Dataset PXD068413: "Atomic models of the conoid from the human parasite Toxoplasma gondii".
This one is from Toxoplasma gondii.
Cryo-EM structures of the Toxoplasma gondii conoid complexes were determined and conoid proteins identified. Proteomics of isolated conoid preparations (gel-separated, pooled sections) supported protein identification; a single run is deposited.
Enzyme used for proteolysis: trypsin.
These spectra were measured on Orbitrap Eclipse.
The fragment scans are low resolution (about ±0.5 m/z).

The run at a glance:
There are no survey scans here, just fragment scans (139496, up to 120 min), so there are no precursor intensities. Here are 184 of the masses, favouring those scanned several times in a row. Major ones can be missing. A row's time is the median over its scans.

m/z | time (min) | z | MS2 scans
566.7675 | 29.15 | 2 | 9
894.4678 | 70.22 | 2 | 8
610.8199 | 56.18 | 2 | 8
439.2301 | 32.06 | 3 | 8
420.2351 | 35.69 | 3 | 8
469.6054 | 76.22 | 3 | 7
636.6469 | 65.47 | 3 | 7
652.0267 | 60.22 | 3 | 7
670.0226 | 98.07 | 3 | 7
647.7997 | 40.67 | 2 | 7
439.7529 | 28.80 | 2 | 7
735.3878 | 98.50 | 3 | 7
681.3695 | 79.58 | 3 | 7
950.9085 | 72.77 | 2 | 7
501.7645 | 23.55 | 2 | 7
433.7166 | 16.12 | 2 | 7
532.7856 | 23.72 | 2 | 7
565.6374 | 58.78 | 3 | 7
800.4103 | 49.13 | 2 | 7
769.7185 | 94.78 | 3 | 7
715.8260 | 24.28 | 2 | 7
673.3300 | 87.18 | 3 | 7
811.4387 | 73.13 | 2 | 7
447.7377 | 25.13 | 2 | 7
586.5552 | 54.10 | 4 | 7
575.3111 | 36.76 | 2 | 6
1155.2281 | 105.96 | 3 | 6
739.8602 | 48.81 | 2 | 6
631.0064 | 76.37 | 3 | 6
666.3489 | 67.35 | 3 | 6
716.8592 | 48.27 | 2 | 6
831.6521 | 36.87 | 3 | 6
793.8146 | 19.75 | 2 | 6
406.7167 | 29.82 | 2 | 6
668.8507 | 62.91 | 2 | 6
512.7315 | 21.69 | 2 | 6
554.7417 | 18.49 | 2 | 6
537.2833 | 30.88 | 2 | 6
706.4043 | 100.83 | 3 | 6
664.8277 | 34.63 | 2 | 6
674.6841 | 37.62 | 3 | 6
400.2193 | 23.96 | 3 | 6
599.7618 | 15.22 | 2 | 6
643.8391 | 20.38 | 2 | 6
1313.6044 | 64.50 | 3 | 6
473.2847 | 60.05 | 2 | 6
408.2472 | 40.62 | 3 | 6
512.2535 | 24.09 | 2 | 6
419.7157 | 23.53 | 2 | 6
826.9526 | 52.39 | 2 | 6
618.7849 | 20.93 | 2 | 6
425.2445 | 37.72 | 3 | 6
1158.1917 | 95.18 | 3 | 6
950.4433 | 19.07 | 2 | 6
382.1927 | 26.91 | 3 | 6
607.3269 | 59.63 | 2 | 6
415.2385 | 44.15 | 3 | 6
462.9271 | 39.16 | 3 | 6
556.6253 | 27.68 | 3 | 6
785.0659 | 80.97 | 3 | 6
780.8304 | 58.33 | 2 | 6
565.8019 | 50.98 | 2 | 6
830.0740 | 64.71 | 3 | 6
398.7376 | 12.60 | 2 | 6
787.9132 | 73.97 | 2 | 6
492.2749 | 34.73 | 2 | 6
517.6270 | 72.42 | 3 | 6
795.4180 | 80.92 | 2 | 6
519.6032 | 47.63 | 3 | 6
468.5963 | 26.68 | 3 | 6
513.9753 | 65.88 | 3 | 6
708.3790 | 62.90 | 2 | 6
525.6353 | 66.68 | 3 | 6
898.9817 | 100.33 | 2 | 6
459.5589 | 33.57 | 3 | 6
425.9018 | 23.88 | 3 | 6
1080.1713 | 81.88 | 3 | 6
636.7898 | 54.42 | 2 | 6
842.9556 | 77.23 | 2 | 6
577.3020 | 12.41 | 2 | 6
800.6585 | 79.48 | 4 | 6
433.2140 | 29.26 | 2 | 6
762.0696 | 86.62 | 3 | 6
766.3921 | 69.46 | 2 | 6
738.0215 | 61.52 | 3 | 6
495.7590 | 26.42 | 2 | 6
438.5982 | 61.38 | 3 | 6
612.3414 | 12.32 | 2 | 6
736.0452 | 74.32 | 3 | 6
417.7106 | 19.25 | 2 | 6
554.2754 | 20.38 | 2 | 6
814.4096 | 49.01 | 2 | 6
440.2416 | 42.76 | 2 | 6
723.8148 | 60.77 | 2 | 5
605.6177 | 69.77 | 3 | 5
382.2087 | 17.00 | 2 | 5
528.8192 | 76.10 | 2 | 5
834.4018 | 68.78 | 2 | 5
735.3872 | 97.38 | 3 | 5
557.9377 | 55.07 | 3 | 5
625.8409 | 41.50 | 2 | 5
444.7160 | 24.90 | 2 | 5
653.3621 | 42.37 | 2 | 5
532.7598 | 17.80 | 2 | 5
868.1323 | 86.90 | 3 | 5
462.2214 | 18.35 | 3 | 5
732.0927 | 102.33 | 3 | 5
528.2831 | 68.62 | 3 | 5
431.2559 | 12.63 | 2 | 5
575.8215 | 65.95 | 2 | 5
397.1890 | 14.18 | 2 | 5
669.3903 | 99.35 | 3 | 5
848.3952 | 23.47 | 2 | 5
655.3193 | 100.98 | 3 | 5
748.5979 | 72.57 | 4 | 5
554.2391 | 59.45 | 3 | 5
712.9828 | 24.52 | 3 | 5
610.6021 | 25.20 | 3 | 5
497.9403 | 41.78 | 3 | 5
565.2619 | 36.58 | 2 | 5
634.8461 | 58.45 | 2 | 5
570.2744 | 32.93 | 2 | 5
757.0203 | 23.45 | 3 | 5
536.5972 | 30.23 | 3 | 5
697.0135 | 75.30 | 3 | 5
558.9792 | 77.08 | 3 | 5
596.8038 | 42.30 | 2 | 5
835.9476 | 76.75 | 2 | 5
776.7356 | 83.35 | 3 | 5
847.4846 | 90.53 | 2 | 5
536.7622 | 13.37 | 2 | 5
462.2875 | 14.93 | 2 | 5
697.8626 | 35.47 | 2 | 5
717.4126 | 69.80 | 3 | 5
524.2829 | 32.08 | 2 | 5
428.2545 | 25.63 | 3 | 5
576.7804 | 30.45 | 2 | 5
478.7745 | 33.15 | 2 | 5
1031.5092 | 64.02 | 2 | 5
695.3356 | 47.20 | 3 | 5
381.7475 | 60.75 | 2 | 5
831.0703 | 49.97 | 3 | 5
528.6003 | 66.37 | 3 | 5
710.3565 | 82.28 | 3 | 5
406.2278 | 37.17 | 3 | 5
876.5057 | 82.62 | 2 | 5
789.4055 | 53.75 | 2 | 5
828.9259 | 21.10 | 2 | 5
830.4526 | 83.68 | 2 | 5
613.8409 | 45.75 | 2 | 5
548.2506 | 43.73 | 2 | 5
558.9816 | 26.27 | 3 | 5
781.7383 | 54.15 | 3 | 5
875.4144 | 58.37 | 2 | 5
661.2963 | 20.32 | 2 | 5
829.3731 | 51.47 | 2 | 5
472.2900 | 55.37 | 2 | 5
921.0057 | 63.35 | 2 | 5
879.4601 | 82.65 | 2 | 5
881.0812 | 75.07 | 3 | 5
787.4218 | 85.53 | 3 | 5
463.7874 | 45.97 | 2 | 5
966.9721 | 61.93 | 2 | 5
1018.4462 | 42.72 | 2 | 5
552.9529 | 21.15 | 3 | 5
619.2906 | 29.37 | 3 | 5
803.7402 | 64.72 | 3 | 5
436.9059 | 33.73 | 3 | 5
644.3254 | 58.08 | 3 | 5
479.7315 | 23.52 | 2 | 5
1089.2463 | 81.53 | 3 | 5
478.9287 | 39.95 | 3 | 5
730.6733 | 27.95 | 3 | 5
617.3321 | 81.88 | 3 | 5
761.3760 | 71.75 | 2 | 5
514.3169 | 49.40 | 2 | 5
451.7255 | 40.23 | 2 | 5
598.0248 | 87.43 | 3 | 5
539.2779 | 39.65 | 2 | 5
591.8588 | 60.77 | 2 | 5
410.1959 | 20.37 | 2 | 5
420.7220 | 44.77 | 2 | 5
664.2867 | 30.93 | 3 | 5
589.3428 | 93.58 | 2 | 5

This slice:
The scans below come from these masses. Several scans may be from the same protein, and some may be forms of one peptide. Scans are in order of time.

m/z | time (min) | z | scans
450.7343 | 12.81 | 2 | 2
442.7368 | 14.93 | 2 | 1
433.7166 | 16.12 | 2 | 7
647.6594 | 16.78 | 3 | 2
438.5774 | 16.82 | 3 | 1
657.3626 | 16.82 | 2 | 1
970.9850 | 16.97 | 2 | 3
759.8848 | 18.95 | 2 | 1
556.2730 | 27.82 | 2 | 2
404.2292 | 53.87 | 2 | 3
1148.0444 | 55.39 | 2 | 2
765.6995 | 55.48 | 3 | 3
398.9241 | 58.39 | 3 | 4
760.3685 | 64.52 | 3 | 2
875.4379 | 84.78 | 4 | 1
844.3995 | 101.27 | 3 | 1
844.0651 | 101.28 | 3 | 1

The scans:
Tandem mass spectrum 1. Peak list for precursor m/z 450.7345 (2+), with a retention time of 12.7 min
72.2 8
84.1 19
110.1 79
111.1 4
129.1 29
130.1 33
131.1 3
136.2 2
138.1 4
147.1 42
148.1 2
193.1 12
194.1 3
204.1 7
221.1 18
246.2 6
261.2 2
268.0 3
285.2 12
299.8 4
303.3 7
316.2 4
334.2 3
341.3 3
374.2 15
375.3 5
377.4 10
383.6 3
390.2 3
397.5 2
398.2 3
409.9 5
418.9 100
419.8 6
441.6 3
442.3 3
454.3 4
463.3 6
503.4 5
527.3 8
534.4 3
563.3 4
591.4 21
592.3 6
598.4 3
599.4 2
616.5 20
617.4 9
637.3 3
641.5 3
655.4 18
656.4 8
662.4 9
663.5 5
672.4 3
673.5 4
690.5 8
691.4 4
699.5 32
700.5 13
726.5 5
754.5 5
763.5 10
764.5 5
Assignments: 147.1 [y1]; 246.2 [y2]; 303.3 [y3]; 374.2 [y4]; 503.4 [y5]; 616.5 [y6]; 763.5 [y7]; 285.2 [b2]; 398.2 [b3]; 527.3 [b4]; 655.4 [b6]; 754.5 [b7]; 129.1 [y1-H2O]; 637.3 [b6-H2O]; 72.2 [immonium V]; 375.3 [y4 isotope]; 617.4 [y6 isotope]; 656.4 [b6 isotope]; 764.5 [y7 isotope]
Top hit: HM(+15.99)LEAGVK
Reliability: very high, 99%
From: Uncharacterized protein (TGME49_246720, A0A125YIW9)

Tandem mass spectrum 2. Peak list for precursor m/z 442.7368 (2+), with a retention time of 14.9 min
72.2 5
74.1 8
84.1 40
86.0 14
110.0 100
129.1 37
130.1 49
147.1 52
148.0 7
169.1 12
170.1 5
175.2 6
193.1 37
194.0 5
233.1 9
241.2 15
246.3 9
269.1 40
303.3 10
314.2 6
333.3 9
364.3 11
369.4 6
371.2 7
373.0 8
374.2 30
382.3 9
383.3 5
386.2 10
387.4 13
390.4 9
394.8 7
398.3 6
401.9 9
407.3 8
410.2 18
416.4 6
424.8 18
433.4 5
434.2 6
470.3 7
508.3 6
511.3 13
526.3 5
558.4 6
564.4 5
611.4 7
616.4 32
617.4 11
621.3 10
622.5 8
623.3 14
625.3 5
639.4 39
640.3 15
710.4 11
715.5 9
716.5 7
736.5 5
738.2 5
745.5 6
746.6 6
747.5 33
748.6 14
Compared with scan 1, the neutral mass is about 16.00 Da lighter. Recurring here: that scan's y1, y2, y3 and y6. Moved by the same mass: that scan's b2 to 269.1, b3 to 382.3, b4 to 511.3, b6 to 639.4, y7 to 747.5.
Assignments: 147.1 [y1]; 246.3 [y2]; 303.3 [y3]; 616.4 [y6]; 747.5 [y7]; 269.1 [b2]; 382.3 [b3]; 511.3 [b4]; 639.4 [b6]; 129.1 [y1-H2O]; 130.1 [y1-NH3]; 364.3 [b3-H2O]; 564.4 [b5-H2O]; 621.3 [b6-H2O]; 241.2 [a2]; 710.4 [a7]; 374.2 [y4 or y7++]; 72.2 [immonium V]; 86.0 [immonium L/I]; 617.4 [y6 isotope]; 640.3 [b6 isotope]; 748.6 [y7 isotope]
Top hit: HMLEAGVK
Reliability: very high, 99%
From: Uncharacterized protein (TGME49_246720, A0A125YIW9)

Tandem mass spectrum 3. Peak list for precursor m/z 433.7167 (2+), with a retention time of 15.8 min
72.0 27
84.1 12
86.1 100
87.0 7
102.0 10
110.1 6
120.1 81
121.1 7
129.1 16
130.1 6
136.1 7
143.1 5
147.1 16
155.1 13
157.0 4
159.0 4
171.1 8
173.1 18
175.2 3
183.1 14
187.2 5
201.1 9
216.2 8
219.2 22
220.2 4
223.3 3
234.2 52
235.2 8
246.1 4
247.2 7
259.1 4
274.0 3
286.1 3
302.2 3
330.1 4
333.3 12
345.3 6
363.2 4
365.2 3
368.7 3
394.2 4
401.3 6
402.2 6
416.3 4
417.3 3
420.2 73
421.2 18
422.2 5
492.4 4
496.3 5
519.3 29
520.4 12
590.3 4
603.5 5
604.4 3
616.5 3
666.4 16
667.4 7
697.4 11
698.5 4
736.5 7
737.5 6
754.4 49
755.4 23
Assignments: 147.1 [y1]; 234.2 [y2]; 363.2 [y3]; 420.2 [y4]; 519.3 [y5]; 666.4 [y6]; 201.1 [b2]; 129.1 [y1-H2O]; 216.2 [y2-H2O]; 345.3 [y3-H2O]; 402.2 [y4-H2O]; 183.1 [b2-H2O]; 330.1 [b3-H2O]; 102.0 [a1]; 173.1 [a2]; 72.0 [immonium V]; 120.1 [immonium F]; 421.2 [y4 isotope]; 520.4 [y5 isotope]; 667.4 [y6 isotope]
Top hit: EAFVGESK
Reliability: very high, 99%
From: Uncharacterized protein (TGME49_246720, A0A125YIW9)

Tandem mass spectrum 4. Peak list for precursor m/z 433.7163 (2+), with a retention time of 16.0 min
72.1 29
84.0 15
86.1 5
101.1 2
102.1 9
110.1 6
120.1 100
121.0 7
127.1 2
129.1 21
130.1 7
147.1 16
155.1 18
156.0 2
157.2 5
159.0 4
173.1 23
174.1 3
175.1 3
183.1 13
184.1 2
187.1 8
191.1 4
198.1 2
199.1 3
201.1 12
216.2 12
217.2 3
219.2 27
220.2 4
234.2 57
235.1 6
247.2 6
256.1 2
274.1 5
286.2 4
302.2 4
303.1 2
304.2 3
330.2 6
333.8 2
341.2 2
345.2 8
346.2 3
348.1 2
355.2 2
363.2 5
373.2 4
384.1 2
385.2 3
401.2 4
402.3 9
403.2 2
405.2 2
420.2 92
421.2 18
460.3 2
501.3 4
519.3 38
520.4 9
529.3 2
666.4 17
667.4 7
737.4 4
The same precursor as scan 3 and at about the same time. The peaks in common include that scan's b2, y1, y2, y3, y4, y5 and y6.
Assignments: 147.1 [y1]; 234.2 [y2]; 363.2 [y3]; 420.2 [y4]; 519.3 [y5]; 666.4 [y6]; 333.8 [y6++]; 737.4 [y7]; 201.1 [b2]; 348.1 [b3]; 129.1 [y1-H2O]; 216.2 [y2-H2O]; 345.2 [y3-H2O]; 402.3 [y4-H2O]; 501.3 [y5-H2O]; 183.1 [b2-H2O]; 330.2 [b3-H2O]; 102.1 [a1]; 173.1 [a2]; 72.1 [immonium V]; 120.1 [immonium F]; 421.2 [y4 isotope]; 520.4 [y5 isotope]; 667.4 [y6 isotope]
Top hit: EAFVGESK
Reliability: very high, 99%
From: Uncharacterized protein (TGME49_246720, A0A125YIW9)

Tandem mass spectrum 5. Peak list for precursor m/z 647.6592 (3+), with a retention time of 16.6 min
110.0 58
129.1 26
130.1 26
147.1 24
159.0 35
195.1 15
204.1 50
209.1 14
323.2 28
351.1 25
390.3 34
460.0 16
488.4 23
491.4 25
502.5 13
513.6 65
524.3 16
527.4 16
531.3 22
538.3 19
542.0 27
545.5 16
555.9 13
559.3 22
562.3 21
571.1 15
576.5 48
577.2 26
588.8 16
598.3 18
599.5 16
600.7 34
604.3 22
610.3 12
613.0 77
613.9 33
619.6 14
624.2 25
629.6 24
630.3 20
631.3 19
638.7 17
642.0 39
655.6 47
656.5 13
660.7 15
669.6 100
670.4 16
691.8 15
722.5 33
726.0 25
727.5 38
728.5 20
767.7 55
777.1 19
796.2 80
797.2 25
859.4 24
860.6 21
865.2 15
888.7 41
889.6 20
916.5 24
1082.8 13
Assignments: 147.1 [y1]; 204.1 [y2]; 390.3 [y3]; 491.4 [y4]; 604.3 [y5]; 888.7 [y8]; 513.6 [y9++]; 1082.8 [y10]; 542.0 [y10++]; 610.3 [y11++]; 691.8 [y12++]; 727.5 [y13++]; 796.2 [y14++]; 600.7 [y16+++]; 624.2 [y17+++]; 351.1 [b4]; 488.4 [b5]; 559.3 [b6]; 722.5 [b7]; 859.4 [b8]; 916.5 [b9]; 527.4 [b10++]; 555.9 [b11++]; 613.0 [b12++]; 669.6 [b13++]; 726.0 [b14++]; 129.1 [y1-H2O]; 323.2 [a4]; 531.3 [a6 or y14+++]; 642.0 [parent-H2O+++]; 110.0 [immonium H]; 159.0 [immonium W]; 889.6 [y8 isotope]
Top hit: AAAHHAYHGHGNIITWGK
Reliability: very high, 99%
From: Uncharacterized protein (TGME49_246720, A0A125YIW9)

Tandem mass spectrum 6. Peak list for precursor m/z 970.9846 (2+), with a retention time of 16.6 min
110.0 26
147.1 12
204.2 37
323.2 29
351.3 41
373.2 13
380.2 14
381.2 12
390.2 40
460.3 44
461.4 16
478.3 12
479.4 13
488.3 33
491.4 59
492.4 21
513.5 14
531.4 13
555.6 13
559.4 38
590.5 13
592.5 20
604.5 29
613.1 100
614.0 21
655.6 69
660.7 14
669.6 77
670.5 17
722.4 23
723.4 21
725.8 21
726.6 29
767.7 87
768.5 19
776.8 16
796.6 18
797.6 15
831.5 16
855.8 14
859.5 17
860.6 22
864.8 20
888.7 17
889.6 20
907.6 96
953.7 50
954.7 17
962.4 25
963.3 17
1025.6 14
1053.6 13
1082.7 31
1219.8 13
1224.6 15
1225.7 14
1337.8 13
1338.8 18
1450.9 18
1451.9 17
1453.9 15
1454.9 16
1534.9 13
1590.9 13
The same neutral mass as scan 5, at another charge and at about the same time. The peaks in common include that scan's y1, y2, y3, y4, y5, y8, y9++ and y10.
Assignments: 147.1 [y1]; 204.2 [y2]; 390.2 [y3]; 491.4 [y4]; 604.5 [y5]; 831.5 [y7]; 888.7 [y8]; 1025.6 [y9]; 513.5 [y9++]; 1082.7 [y10]; 1219.8 [y11]; 1453.9 [y13]; 1590.9 [y14]; 351.3 [b4]; 488.3 [b5]; 559.4 [b6]; 722.4 [b7]; 859.5 [b8]; 1053.6 [b10]; 1224.6 [b12]; 613.1 [b12++]; 1337.8 [b13]; 669.6 [b13++]; 1450.9 [b14]; 373.2 [y3-NH3]; 1534.9 [b15-NH3]; 460.3 [a5]; 531.4 [a6]; 962.4 [parent-H2O++]; 110.0 [immonium H]; 492.4 [y4 isotope]; 1225.7 [b12 isotope]; 1451.9 [b14 isotope]; 1454.9 [y13 isotope]
Top hit: AAAHHAYHGHGNIITWGK
Reliability: very high, 99%
From: Uncharacterized protein (TGME49_246720, A0A125YIW9)

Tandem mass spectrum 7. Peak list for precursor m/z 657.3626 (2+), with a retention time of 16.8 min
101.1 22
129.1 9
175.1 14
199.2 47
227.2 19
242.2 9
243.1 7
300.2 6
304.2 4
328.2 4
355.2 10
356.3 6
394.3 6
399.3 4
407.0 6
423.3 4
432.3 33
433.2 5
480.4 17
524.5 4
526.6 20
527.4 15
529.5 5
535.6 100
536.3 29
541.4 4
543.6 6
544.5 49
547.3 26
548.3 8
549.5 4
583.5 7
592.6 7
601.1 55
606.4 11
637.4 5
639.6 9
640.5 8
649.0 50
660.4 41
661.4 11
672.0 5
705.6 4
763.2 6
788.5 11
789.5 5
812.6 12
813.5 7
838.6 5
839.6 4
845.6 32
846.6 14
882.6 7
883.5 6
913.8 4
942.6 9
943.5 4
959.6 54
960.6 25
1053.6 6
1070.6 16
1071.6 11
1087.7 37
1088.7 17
Assignments: 175.1 [y1]; 304.2 [y2]; 432.3 [y3]; 547.3 [y4]; 660.4 [y5]; 788.5 [y6]; 845.6 [y7]; 423.3 [y7++]; 959.6 [y8]; 480.4 [y8++]; 1087.7 [y9]; 544.5 [y9++]; 601.1 [y10++]; 227.2 [b2]; 355.2 [b3]; 882.6 [b8]; 942.6 [y8-NH3]; 1070.6 [y9-NH3]; 637.4 [b6-NH3]; 199.2 [a2]; 433.2 [y3 isotope]; 548.3 [y4 isotope]; 661.4 [y5 isotope]; 789.5 [y6 isotope]; 846.6 [y7 isotope]; 943.5 [y8-NH3 isotope]; 960.6 [y8 isotope]; 1071.6 [y9-NH3 isotope]; 1088.7 [y9 isotope]
Top hit: LLQNGKIDQER
Reliability: very high, 99%
From: Uncharacterized protein (TGME49_316255, S8GBG4)

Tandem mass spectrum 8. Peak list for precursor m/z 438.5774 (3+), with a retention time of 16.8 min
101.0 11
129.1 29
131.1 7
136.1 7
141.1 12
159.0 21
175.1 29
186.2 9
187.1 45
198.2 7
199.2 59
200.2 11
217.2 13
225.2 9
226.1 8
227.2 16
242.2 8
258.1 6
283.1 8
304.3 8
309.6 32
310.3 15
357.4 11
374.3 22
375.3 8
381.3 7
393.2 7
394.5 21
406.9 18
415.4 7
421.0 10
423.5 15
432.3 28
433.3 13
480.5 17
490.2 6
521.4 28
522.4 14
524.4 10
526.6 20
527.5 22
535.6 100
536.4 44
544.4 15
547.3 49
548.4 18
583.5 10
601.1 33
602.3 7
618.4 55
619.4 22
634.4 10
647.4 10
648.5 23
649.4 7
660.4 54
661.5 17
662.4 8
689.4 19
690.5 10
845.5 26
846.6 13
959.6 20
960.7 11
The same neutral mass as scan 7, in a different charge state and at about the same time. Recurring here: scan 7's y4, y5, y7, y7++, y8, y8++, y9++ and y10++.
Assignments: 175.1 [y1]; 304.3 [y2]; 432.3 [y3]; 547.3 [y4]; 660.4 [y5]; 845.5 [y7]; 423.5 [y7++]; 959.6 [y8]; 480.5 [y8++]; 544.4 [y9++]; 601.1 [y10++]; 227.2 [b2]; 415.4 [y3-NH3]; 199.2 [a2]; 548.4 [y4 isotope]; 661.5 [y5 isotope]; 846.6 [y7 isotope]; 960.7 [y8 isotope]
Top hit: LLQNGKIDQER
Reliability: very high, 99%
From: Uncharacterized protein (TGME49_316255, S8GBG4)

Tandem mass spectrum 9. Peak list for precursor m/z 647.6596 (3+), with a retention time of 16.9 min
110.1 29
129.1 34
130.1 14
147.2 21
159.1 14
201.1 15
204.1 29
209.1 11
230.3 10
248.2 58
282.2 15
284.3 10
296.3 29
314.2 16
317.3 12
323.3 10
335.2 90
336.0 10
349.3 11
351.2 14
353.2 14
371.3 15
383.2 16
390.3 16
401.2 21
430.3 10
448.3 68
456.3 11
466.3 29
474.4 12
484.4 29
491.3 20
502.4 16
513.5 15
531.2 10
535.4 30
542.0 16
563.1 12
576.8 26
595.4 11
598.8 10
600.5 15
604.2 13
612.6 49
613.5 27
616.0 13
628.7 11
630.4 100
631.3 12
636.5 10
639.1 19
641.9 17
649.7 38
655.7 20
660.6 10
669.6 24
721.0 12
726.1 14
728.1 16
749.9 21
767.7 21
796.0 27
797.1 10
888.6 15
The same precursor as scan 5 and at about the same time. Recurring here: scan 5's y1, y2, y3, y4, y8, y9++, y10++ and y14++.
Assignments: 147.2 [y1]; 204.1 [y2]; 390.3 [y3]; 491.3 [y4]; 888.6 [y8]; 513.5 [y9++]; 542.0 [y10++]; 796.0 [y14++]; 351.2 [b4]; 430.3 [b8++]; 612.6 [b12++]; 669.6 [b13++]; 726.1 [b14++]; 129.1 [y1-H2O]; 641.9 [parent-H2O+++]; 110.1 [immonium H]; 159.1 [immonium W]
Top hit: AAAHHAYHGHGNIITWGK
Reliability: very high, 99%
From: Uncharacterized protein (TGME49_246720, A0A125YIW9)

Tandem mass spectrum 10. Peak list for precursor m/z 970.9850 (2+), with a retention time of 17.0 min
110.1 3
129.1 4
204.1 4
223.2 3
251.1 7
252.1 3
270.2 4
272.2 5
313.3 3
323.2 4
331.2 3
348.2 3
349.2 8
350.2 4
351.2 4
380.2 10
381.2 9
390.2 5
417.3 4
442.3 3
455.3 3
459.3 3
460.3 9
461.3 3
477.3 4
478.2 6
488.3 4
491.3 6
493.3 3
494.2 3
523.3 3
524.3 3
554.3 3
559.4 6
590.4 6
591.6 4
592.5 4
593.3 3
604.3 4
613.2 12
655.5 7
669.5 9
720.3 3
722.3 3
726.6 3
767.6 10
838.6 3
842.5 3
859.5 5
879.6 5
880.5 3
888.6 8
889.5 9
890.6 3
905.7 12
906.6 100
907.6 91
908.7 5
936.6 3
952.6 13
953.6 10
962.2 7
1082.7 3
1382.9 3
Same neutral mass as scan 5, in a different charge state and at about the same time. Shared peaks include that scan's b8, b12++, b13++, y2, y3, y4, y5 and y8.
Assignments: 204.1 [y2]; 390.2 [y3]; 491.3 [y4]; 604.3 [y5]; 888.6 [y8]; 1382.9 [y12]; 488.3 [b5]; 559.4 [b6]; 722.3 [b7]; 859.5 [b8]; 613.2 [b12++]; 669.5 [b13++]; 129.1 [y1-H2O]; 767.6 [b15-H2O++]; 323.2 [a4]; 460.3 [a5]; 962.2 [parent-H2O++]; 110.1 [immonium H]
Top hit: AAAHHAYHGHGNIITWGK
Reliability: very high, 99%
From: Uncharacterized protein (TGME49_246720, A0A125YIW9)

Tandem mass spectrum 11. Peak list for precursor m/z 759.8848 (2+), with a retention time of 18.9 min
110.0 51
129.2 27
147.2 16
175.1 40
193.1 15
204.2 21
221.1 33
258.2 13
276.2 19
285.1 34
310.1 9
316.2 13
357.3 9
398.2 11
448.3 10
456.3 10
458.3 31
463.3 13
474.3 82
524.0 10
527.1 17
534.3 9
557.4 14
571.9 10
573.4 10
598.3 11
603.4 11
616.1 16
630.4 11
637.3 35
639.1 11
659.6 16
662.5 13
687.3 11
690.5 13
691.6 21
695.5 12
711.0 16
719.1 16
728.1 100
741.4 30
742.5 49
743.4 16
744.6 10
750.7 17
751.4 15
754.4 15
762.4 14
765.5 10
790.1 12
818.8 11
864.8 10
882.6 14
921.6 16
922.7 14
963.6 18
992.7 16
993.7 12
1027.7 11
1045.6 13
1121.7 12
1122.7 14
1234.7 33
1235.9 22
Compared with scan 1, the neutral mass is about 618.30 Da heavier. Recurring here: scan 1's b2, b3, b4, b7 and y1. Moved by the same mass: scan 1's y3 to 921.6 (y8 here), y4 to 992.7 (y9 here), y5 to 1121.7 (y10 here), y6 to 1234.7 (y11 here).
Assignments: 147.2 [y1]; 276.2 [y2]; 474.3 [y4]; 637.3 [y5]; 765.5 [y6]; 921.6 [y8]; 992.7 [y9]; 1121.7 [y10]; 1234.7 [y11]; 691.6 [y12++]; 285.1 [b2]; 398.2 [b3]; 527.1 [b4]; 598.3 [b5]; 754.4 [b7]; 882.6 [b8]; 1045.6 [b9]; 129.2 [y1-H2O]; 258.2 [y2-H2O]; 456.3 [y4-H2O]; 993.7 [y9 isotope]; 1235.9 [y11 isotope]
Top hit: HM(+15.99)LEAGVKYPTEK
Reliability: very high, 99%
From: Uncharacterized protein (TGME49_246720, A0A125YIW9)

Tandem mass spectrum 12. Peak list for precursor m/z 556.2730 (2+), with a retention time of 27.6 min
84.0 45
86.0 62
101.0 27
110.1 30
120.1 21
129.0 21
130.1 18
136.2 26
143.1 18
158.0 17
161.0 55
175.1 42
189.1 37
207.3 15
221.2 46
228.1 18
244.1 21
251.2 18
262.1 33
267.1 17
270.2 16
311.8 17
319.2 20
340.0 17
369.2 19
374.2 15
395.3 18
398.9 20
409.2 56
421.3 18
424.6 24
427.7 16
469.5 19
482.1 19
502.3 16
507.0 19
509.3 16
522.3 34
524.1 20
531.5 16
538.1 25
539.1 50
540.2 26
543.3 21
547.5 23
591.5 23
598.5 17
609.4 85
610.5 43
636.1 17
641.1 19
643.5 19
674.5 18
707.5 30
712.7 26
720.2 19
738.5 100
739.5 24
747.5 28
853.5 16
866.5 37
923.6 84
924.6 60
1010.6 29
Assignments: 175.1 [y1]; 262.1 [y2]; 409.2 [y3]; 522.3 [y4]; 609.4 [y5]; 738.5 [y6]; 866.5 [y7]; 923.6 [y8]; 1010.6 [y9]; 189.1 [b2]; 374.2 [b4]; 244.1 [y2-H2O]; 228.1 [b3-H2O]; 161.0 [a2]; 547.5 [parent-H2O++]; 86.0 [immonium L/I]; 120.1 [immonium F]; 610.5 [y5 isotope]; 739.5 [y6 isotope]; 924.6 [y8 isotope]
Top hit: TSGQESLFSR
Reliability: very high, 99%
From: RNA binding protein, putative (TGME49_203540, S8GNG2)

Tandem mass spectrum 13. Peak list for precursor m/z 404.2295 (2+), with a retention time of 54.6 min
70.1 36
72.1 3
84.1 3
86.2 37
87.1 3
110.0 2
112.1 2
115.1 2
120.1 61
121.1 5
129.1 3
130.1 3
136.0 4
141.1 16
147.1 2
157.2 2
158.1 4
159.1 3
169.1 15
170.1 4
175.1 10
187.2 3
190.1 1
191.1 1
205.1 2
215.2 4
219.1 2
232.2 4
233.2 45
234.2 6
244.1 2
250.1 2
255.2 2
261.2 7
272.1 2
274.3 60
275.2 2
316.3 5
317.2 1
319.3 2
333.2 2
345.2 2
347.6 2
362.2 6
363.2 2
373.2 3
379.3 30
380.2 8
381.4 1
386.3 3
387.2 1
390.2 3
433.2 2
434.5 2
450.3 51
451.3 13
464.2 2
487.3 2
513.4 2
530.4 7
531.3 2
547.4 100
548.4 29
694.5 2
Assignments: 175.1 [y1]; 232.2 [y2]; 379.3 [y3]; 450.3 [y4]; 547.4 [y5]; 274.3 [y5++]; 694.5 [y6]; 261.2 [b2]; 158.1 [y1-NH3]; 215.2 [y2-NH3]; 362.2 [y3-NH3]; 530.4 [y5-NH3]; 233.2 [a2]; 70.1 [immonium P]; 120.1 [immonium F]; 363.2 [y3-NH3 isotope]; 380.2 [y3 isotope]; 451.3 [y4 isotope]; 531.3 [y5-NH3 isotope]; 548.4 [y5 isotope]
Top hit: LFPAFGR
Reliability: very high, 99%
From: Uncharacterized protein (TGME49_316255, S8GBG4)

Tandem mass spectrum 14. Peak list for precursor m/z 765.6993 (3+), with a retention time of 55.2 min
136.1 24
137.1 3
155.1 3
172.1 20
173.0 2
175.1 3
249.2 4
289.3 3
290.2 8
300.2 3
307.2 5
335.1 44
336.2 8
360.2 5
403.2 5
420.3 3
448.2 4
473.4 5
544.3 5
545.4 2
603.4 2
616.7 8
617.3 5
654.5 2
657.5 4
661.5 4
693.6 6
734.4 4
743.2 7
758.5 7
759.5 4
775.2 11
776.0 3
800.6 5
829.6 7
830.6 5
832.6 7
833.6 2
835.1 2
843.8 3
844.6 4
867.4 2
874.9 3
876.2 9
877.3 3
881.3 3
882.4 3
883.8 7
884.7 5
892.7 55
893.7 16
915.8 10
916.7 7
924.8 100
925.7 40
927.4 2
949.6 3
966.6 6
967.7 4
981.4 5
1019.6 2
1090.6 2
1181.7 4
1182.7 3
Assignments: 175.1 [y1]; 289.3 [y2]; 360.2 [y3]; 473.4 [y4]; 544.3 [y5]; 657.5 [y6]; 758.5 [y7]; 829.6 [y8]; 966.6 [y9]; 1181.7 [y11]; 693.6 [y13++]; 775.2 [y14++]; 832.6 [y15++]; 924.8 [y17++]; 616.7 [y17+++]; 172.1 [b2]; 335.1 [b3]; 448.2 [b4]; 155.1 [b2-NH3]; 307.2 [a3]; 420.3 [a4]; 876.2 [y16++ or b16++]; 915.8 [y17-H2O++ or y17-NH3++]; 136.1 [immonium Y]; 759.5 [y7 isotope]; 830.6 [y8 isotope]; 967.7 [y9 isotope]; 1182.7 [y11 isotope]
Top hit: GNYIPSDYGM(+15.99)SQHATLALANR
Reliability: very high, 99%
From: Uncharacterized protein (TGME49_246720, A0A125YIW9)

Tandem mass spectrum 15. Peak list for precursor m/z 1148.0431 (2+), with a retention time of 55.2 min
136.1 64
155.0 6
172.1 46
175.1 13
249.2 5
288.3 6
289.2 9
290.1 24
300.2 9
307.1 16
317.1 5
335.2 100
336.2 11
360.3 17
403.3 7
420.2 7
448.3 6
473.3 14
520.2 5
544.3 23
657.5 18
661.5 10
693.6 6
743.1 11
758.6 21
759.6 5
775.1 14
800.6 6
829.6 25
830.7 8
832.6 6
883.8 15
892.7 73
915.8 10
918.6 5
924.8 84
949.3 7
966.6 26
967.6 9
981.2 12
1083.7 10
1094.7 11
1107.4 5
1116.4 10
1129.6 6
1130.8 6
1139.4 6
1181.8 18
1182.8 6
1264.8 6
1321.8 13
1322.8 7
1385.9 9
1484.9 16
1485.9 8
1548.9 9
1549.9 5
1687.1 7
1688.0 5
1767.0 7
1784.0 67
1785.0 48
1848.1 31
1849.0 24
The same neutral mass as scan 14, in a different charge state and at about the same time. The peaks in common include scan 14's y7, y8, y9, y11, y13++, y14++, y15++ and y17++.
Assignments: 175.1 [y1]; 289.2 [y2]; 360.3 [y3]; 473.3 [y4]; 544.3 [y5]; 657.5 [y6]; 758.6 [y7]; 829.6 [y8]; 966.6 [y9]; 1094.7 [y10]; 1181.8 [y11]; 1385.9 [y13]; 693.6 [y13++]; 1548.9 [y14]; 775.1 [y14++]; 832.6 [y15++]; 1848.1 [y17]; 924.8 [y17++]; 981.2 [y18++]; 172.1 [b2]; 335.2 [b3]; 448.3 [b4]; 915.8 [y17-H2O++]; 155.0 [b2-NH3]; 317.1 [b3-H2O]; 307.1 [a3]; 420.2 [a4]; 136.1 [immonium Y]; 759.6 [y7 isotope]; 830.7 [y8 isotope]; 967.6 [y9 isotope]; 1182.8 [y11 isotope]; 1549.9 [y14 isotope]; 1849.0 [y17 isotope]
Top hit: GNYIPSDYGM(+15.99)SQHATLALANR
Reliability: very high, 99%
From: Uncharacterized protein (TGME49_246720, A0A125YIW9)

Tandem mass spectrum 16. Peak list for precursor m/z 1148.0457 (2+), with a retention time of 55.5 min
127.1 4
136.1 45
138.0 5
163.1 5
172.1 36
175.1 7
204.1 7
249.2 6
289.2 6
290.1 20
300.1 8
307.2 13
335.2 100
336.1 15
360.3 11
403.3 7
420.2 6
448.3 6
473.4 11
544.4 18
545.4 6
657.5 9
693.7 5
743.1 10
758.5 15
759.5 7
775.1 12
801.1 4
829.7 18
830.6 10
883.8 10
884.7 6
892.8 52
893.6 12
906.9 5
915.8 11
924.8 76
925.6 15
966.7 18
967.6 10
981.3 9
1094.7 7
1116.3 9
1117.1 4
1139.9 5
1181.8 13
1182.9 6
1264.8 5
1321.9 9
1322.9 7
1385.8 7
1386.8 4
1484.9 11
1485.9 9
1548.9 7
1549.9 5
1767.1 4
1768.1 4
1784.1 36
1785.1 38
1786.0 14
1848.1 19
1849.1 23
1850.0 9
Same neutral mass as scan 14, at another charge and at about the same time. The peaks in common include that scan's y6, y7, y8, y9, y11, y13++, y14++ and y17++.
Assignments: 175.1 [y1]; 289.2 [y2]; 360.3 [y3]; 473.4 [y4]; 544.4 [y5]; 657.5 [y6]; 758.5 [y7]; 829.7 [y8]; 966.7 [y9]; 1094.7 [y10]; 1181.8 [y11]; 1385.8 [y13]; 693.7 [y13++]; 1548.9 [y14]; 775.1 [y14++]; 1848.1 [y17]; 924.8 [y17++]; 981.3 [y18++]; 172.1 [b2]; 335.2 [b3]; 448.3 [b4]; 915.8 [y17-H2O++]; 307.2 [a3]; 420.2 [a4]; 136.1 [immonium Y]; 759.5 [y7 isotope]; 830.6 [y8 isotope]; 1182.9 [y11 isotope]; 1386.8 [y13 isotope]; 1549.9 [y14 isotope]; 1849.1 [y17 isotope]
Top hit: GNYIPSDYGM(+15.99)SQHATLALANR
Reliability: very high, 99%
From: Uncharacterized protein (TGME49_246720, A0A125YIW9)

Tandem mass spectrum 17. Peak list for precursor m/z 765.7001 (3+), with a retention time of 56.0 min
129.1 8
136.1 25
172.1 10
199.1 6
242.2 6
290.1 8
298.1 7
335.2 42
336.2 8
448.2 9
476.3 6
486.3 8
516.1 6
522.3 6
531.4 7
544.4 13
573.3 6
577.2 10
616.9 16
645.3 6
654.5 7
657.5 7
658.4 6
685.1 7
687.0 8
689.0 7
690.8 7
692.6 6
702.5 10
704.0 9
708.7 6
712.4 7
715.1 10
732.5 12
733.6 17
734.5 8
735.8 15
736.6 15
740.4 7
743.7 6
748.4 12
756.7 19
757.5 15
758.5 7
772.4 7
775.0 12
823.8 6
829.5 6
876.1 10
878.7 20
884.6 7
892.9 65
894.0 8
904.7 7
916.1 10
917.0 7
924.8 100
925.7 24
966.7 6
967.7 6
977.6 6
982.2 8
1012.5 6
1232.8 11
Same neutral mass as scan 16, in a different charge state. Shared peaks include that scan's b3, b4, y5, y6, y8, y9, y14++ and y17++.
Assignments: 544.4 [y5]; 657.5 [y6]; 829.5 [y8]; 966.7 [y9]; 775.0 [y14++]; 876.1 [y16++]; 924.8 [y17++]; 616.9 [y17+++]; 654.5 [y18+++]; 172.1 [b2]; 335.2 [b3]; 448.2 [b4]; 740.4 [y7-H2O]; 136.1 [immonium Y]
Top hit: GNYIPSDYGM(+15.99)SQHATLALANR
Reliability: very high, 99%
From: Uncharacterized protein (TGME49_246720, A0A125YIW9)

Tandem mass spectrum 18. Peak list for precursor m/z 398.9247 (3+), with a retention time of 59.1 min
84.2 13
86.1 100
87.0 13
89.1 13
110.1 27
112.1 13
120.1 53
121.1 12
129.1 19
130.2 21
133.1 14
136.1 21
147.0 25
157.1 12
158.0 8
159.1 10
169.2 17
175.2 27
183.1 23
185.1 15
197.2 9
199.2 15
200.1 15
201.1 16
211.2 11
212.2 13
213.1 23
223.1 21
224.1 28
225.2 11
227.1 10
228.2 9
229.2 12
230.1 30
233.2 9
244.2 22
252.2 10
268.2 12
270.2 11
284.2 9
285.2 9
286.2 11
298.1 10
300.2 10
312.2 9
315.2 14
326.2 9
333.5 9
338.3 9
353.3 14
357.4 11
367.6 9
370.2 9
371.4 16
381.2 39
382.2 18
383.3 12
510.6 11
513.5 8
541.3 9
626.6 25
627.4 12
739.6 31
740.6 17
Assignments: nothing assigned
Top hit: not identified

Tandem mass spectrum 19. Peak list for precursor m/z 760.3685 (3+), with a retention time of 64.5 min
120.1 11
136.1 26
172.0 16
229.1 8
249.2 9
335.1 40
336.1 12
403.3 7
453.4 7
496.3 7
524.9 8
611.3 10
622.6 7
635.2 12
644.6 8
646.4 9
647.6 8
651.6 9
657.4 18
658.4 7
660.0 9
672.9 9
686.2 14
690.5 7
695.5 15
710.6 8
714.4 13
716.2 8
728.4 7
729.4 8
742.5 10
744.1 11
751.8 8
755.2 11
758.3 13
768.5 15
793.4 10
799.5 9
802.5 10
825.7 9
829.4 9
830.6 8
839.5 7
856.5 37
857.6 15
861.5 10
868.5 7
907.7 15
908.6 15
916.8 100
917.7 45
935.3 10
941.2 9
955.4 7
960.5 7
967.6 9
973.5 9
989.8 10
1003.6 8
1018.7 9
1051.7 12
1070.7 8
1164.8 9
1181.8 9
Relative to scan 15, this peptide measures about 15.99 Da lighter. The peaks in common include scan 15's b2, b3 and y8. Moved by the same mass, divided by the ion's charge: that scan's y17++ to 916.8, y18++ to 973.5.
Assignments: 829.4 [y8]; 916.8 [y17++]; 973.5 [y18++]; 172.0 [b2]; 335.1 [b3]; 960.5 [b18++]; 729.4 [b7-H2O]; 657.4 [y6 or b12++]; 136.1 [immonium Y]
Top hit: GNYIPSDYGMSQHATLALANR
Reliability: very high, 99%
From: Uncharacterized protein (TGME49_246720, A0A125YIW9)

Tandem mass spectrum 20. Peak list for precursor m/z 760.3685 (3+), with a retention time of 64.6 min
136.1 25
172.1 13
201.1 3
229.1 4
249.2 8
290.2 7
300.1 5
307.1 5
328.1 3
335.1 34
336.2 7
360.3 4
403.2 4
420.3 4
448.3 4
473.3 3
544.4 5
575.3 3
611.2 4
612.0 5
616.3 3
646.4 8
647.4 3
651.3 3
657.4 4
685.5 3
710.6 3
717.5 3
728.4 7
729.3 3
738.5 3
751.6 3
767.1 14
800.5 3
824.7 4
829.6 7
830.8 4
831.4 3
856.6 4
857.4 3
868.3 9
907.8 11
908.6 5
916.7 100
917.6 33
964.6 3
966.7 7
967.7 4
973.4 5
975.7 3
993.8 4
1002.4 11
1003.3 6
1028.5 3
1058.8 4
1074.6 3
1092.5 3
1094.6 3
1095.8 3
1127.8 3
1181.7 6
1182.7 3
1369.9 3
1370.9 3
Same precursor as scan 19 and at about the same time. The peaks in common include that scan's b2, b3, y8 and y17++.
Assignments: 360.3 [y3]; 473.3 [y4]; 544.4 [y5]; 829.6 [y8]; 966.7 [y9]; 1094.6 [y10]; 1181.7 [y11]; 1369.9 [y13]; 685.5 [y13++]; 767.1 [y14++]; 824.7 [y15++]; 868.3 [y16++]; 916.7 [y17++]; 172.1 [b2]; 335.1 [b3]; 448.3 [b4]; 907.8 [y17-H2O++]; 136.1 [immonium Y]; 830.8 [y8 isotope]; 967.7 [y9 isotope]; 1182.7 [y11 isotope]; 1370.9 [y13 isotope]
Top hit: GNYIPSDYGMSQHATLALANR
Reliability: very high, 99%
From: Uncharacterized protein (TGME49_246720, A0A125YIW9)

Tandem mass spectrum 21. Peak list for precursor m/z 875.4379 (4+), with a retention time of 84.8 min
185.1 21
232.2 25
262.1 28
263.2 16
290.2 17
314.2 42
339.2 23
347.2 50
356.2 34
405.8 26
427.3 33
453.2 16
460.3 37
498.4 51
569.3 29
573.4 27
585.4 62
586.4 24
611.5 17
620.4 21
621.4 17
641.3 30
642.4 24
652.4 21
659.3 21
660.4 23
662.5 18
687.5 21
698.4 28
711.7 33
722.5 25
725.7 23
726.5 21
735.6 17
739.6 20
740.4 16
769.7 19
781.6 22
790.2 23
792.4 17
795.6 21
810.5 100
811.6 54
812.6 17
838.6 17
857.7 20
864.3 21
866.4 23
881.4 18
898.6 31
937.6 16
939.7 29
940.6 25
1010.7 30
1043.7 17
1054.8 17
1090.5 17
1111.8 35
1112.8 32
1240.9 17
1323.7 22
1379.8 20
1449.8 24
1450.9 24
Assignments: nothing assigned
Top hit: not identified

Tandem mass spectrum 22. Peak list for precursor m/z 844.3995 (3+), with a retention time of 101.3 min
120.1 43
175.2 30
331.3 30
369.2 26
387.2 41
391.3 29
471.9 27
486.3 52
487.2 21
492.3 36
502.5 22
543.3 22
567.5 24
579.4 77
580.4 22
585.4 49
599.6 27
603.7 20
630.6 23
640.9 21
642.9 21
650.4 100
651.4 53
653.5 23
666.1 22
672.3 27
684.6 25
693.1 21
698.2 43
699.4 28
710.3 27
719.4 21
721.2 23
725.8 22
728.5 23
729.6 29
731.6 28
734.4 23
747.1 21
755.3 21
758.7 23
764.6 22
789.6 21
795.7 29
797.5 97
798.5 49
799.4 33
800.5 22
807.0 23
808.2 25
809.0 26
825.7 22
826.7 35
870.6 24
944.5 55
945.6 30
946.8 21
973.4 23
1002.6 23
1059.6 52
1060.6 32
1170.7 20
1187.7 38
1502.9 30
Assignments: 175.2 [y1]; 391.3 [y3]; 492.3 [y4]; 579.4 [y5]; 650.4 [y6]; 797.5 [y7]; 944.5 [y8]; 1059.6 [y9]; 1187.7 [y10]; 1502.9 [y13]; 973.4 [y17++]; 486.3 [b5]; 585.4 [b6]; 543.3 [b11++]; 672.3 [b13++]; 567.5 [b6-H2O]; 120.1 [immonium F]; 487.2 [b5 isotope]; 580.4 [y5 isotope]; 651.4 [y6 isotope]; 798.5 [y7 isotope]; 945.6 [y8 isotope]; 1060.6 [y9 isotope]
Top hit: VDSLAVLGC(+57.02)LGEEQDFFASTSER selected as M+1
Reliability: very high, 99%
From: RNA binding protein, putative (TGME49_203540, S8GNG2)

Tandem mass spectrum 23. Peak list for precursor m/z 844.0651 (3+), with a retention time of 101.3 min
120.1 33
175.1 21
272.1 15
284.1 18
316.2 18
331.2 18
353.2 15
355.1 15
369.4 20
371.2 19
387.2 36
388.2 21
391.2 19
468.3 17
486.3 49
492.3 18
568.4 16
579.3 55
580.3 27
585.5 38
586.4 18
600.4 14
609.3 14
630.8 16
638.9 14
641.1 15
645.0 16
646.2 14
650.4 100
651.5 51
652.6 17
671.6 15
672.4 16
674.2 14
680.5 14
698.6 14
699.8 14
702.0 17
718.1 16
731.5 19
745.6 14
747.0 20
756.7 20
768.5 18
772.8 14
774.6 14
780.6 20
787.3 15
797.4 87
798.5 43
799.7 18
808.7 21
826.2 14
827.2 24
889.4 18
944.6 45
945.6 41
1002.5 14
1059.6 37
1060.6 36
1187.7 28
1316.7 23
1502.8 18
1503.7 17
Assignments: 175.1 [y1]; 391.2 [y3]; 492.3 [y4]; 579.3 [y5]; 650.4 [y6]; 797.4 [y7]; 944.6 [y8]; 1059.6 [y9]; 1187.7 [y10]; 1316.7 [y11]; 1502.8 [y13]; 808.7 [y14++]; 486.3 [b5]; 585.5 [b6]; 698.6 [b7]; 672.4 [b13++]; 284.1 [b3-H2O]; 468.3 [b5-H2O]; 680.5 [b7-H2O]; 120.1 [immonium F]; 580.3 [y5 isotope]; 586.4 [b6 isotope]; 651.5 [y6 isotope]; 798.5 [y7 isotope]; 1503.7 [y13 isotope]
Top hit: VDSLAVLGC(+57.02)LGEEQDFFASTSER
Reliability: very high, 99%
From: RNA binding protein, putative (TGME49_203540, S8GNG2)

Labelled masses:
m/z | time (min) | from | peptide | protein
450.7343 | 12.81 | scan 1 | HM(+15.99)LEAGVK | Uncharacterized protein (A0A125YIW9)
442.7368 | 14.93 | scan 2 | HMLEAGVK | Uncharacterized protein (A0A125YIW9)
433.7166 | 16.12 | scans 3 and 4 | EAFVGESK | Uncharacterized protein (A0A125YIW9)
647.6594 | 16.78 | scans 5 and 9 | AAAHHAYHGHGNIITWGK | Uncharacterized protein (A0A125YIW9)
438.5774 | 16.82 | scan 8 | LLQNGKIDQER | Uncharacterized protein (S8GBG4)
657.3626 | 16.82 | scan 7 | LLQNGKIDQER | Uncharacterized protein (S8GBG4)
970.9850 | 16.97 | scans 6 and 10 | AAAHHAYHGHGNIITWGK | Uncharacterized protein (A0A125YIW9)
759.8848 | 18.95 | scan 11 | HM(+15.99)LEAGVKYPTEK | Uncharacterized protein (A0A125YIW9)
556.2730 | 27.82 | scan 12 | TSGQESLFSR | RNA binding protein, putative (S8GNG2)
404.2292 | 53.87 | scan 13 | LFPAFGR | Uncharacterized protein (S8GBG4)
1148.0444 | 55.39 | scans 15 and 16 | GNYIPSDYGM(+15.99)SQHATLALANR | Uncharacterized protein (A0A125YIW9)
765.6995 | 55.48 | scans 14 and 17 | GNYIPSDYGM(+15.99)SQHATLALANR | Uncharacterized protein (A0A125YIW9)
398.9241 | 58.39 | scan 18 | unknown | -
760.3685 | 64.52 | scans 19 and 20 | GNYIPSDYGMSQHATLALANR | Uncharacterized protein (A0A125YIW9)
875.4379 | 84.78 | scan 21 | unknown | -
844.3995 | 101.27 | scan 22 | VDSLAVLGC(+57.02)LGEEQDFFASTSER selected as M+1 | RNA binding protein, putative (S8GNG2)
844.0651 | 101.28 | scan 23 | VDSLAVLGC(+57.02)LGEEQDFFASTSER | RNA binding protein, putative (S8GNG2)

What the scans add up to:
- Scans 1, 2, 3, 4, 5, 6, 9, 10, 11, 14, 15, 16, 17, 19 and 20: 5 peptides of Uncharacterized protein (TGME49_246720, A0A125YIW9). These scans cover residues 435-455 and 462-500 of its 502 residues.
- Scans 7, 8 and 13: 2 peptides of Uncharacterized protein (TGME49_316255, S8GBG4). These scans cover residues 13-19 and 66-76 of its 86 residues.
- Scans 12, 22 and 23: 2 peptides of RNA binding protein, putative (TGME49_203540, S8GNG2). These scans cover residues 361-383 and 734-743 of its 1127 residues.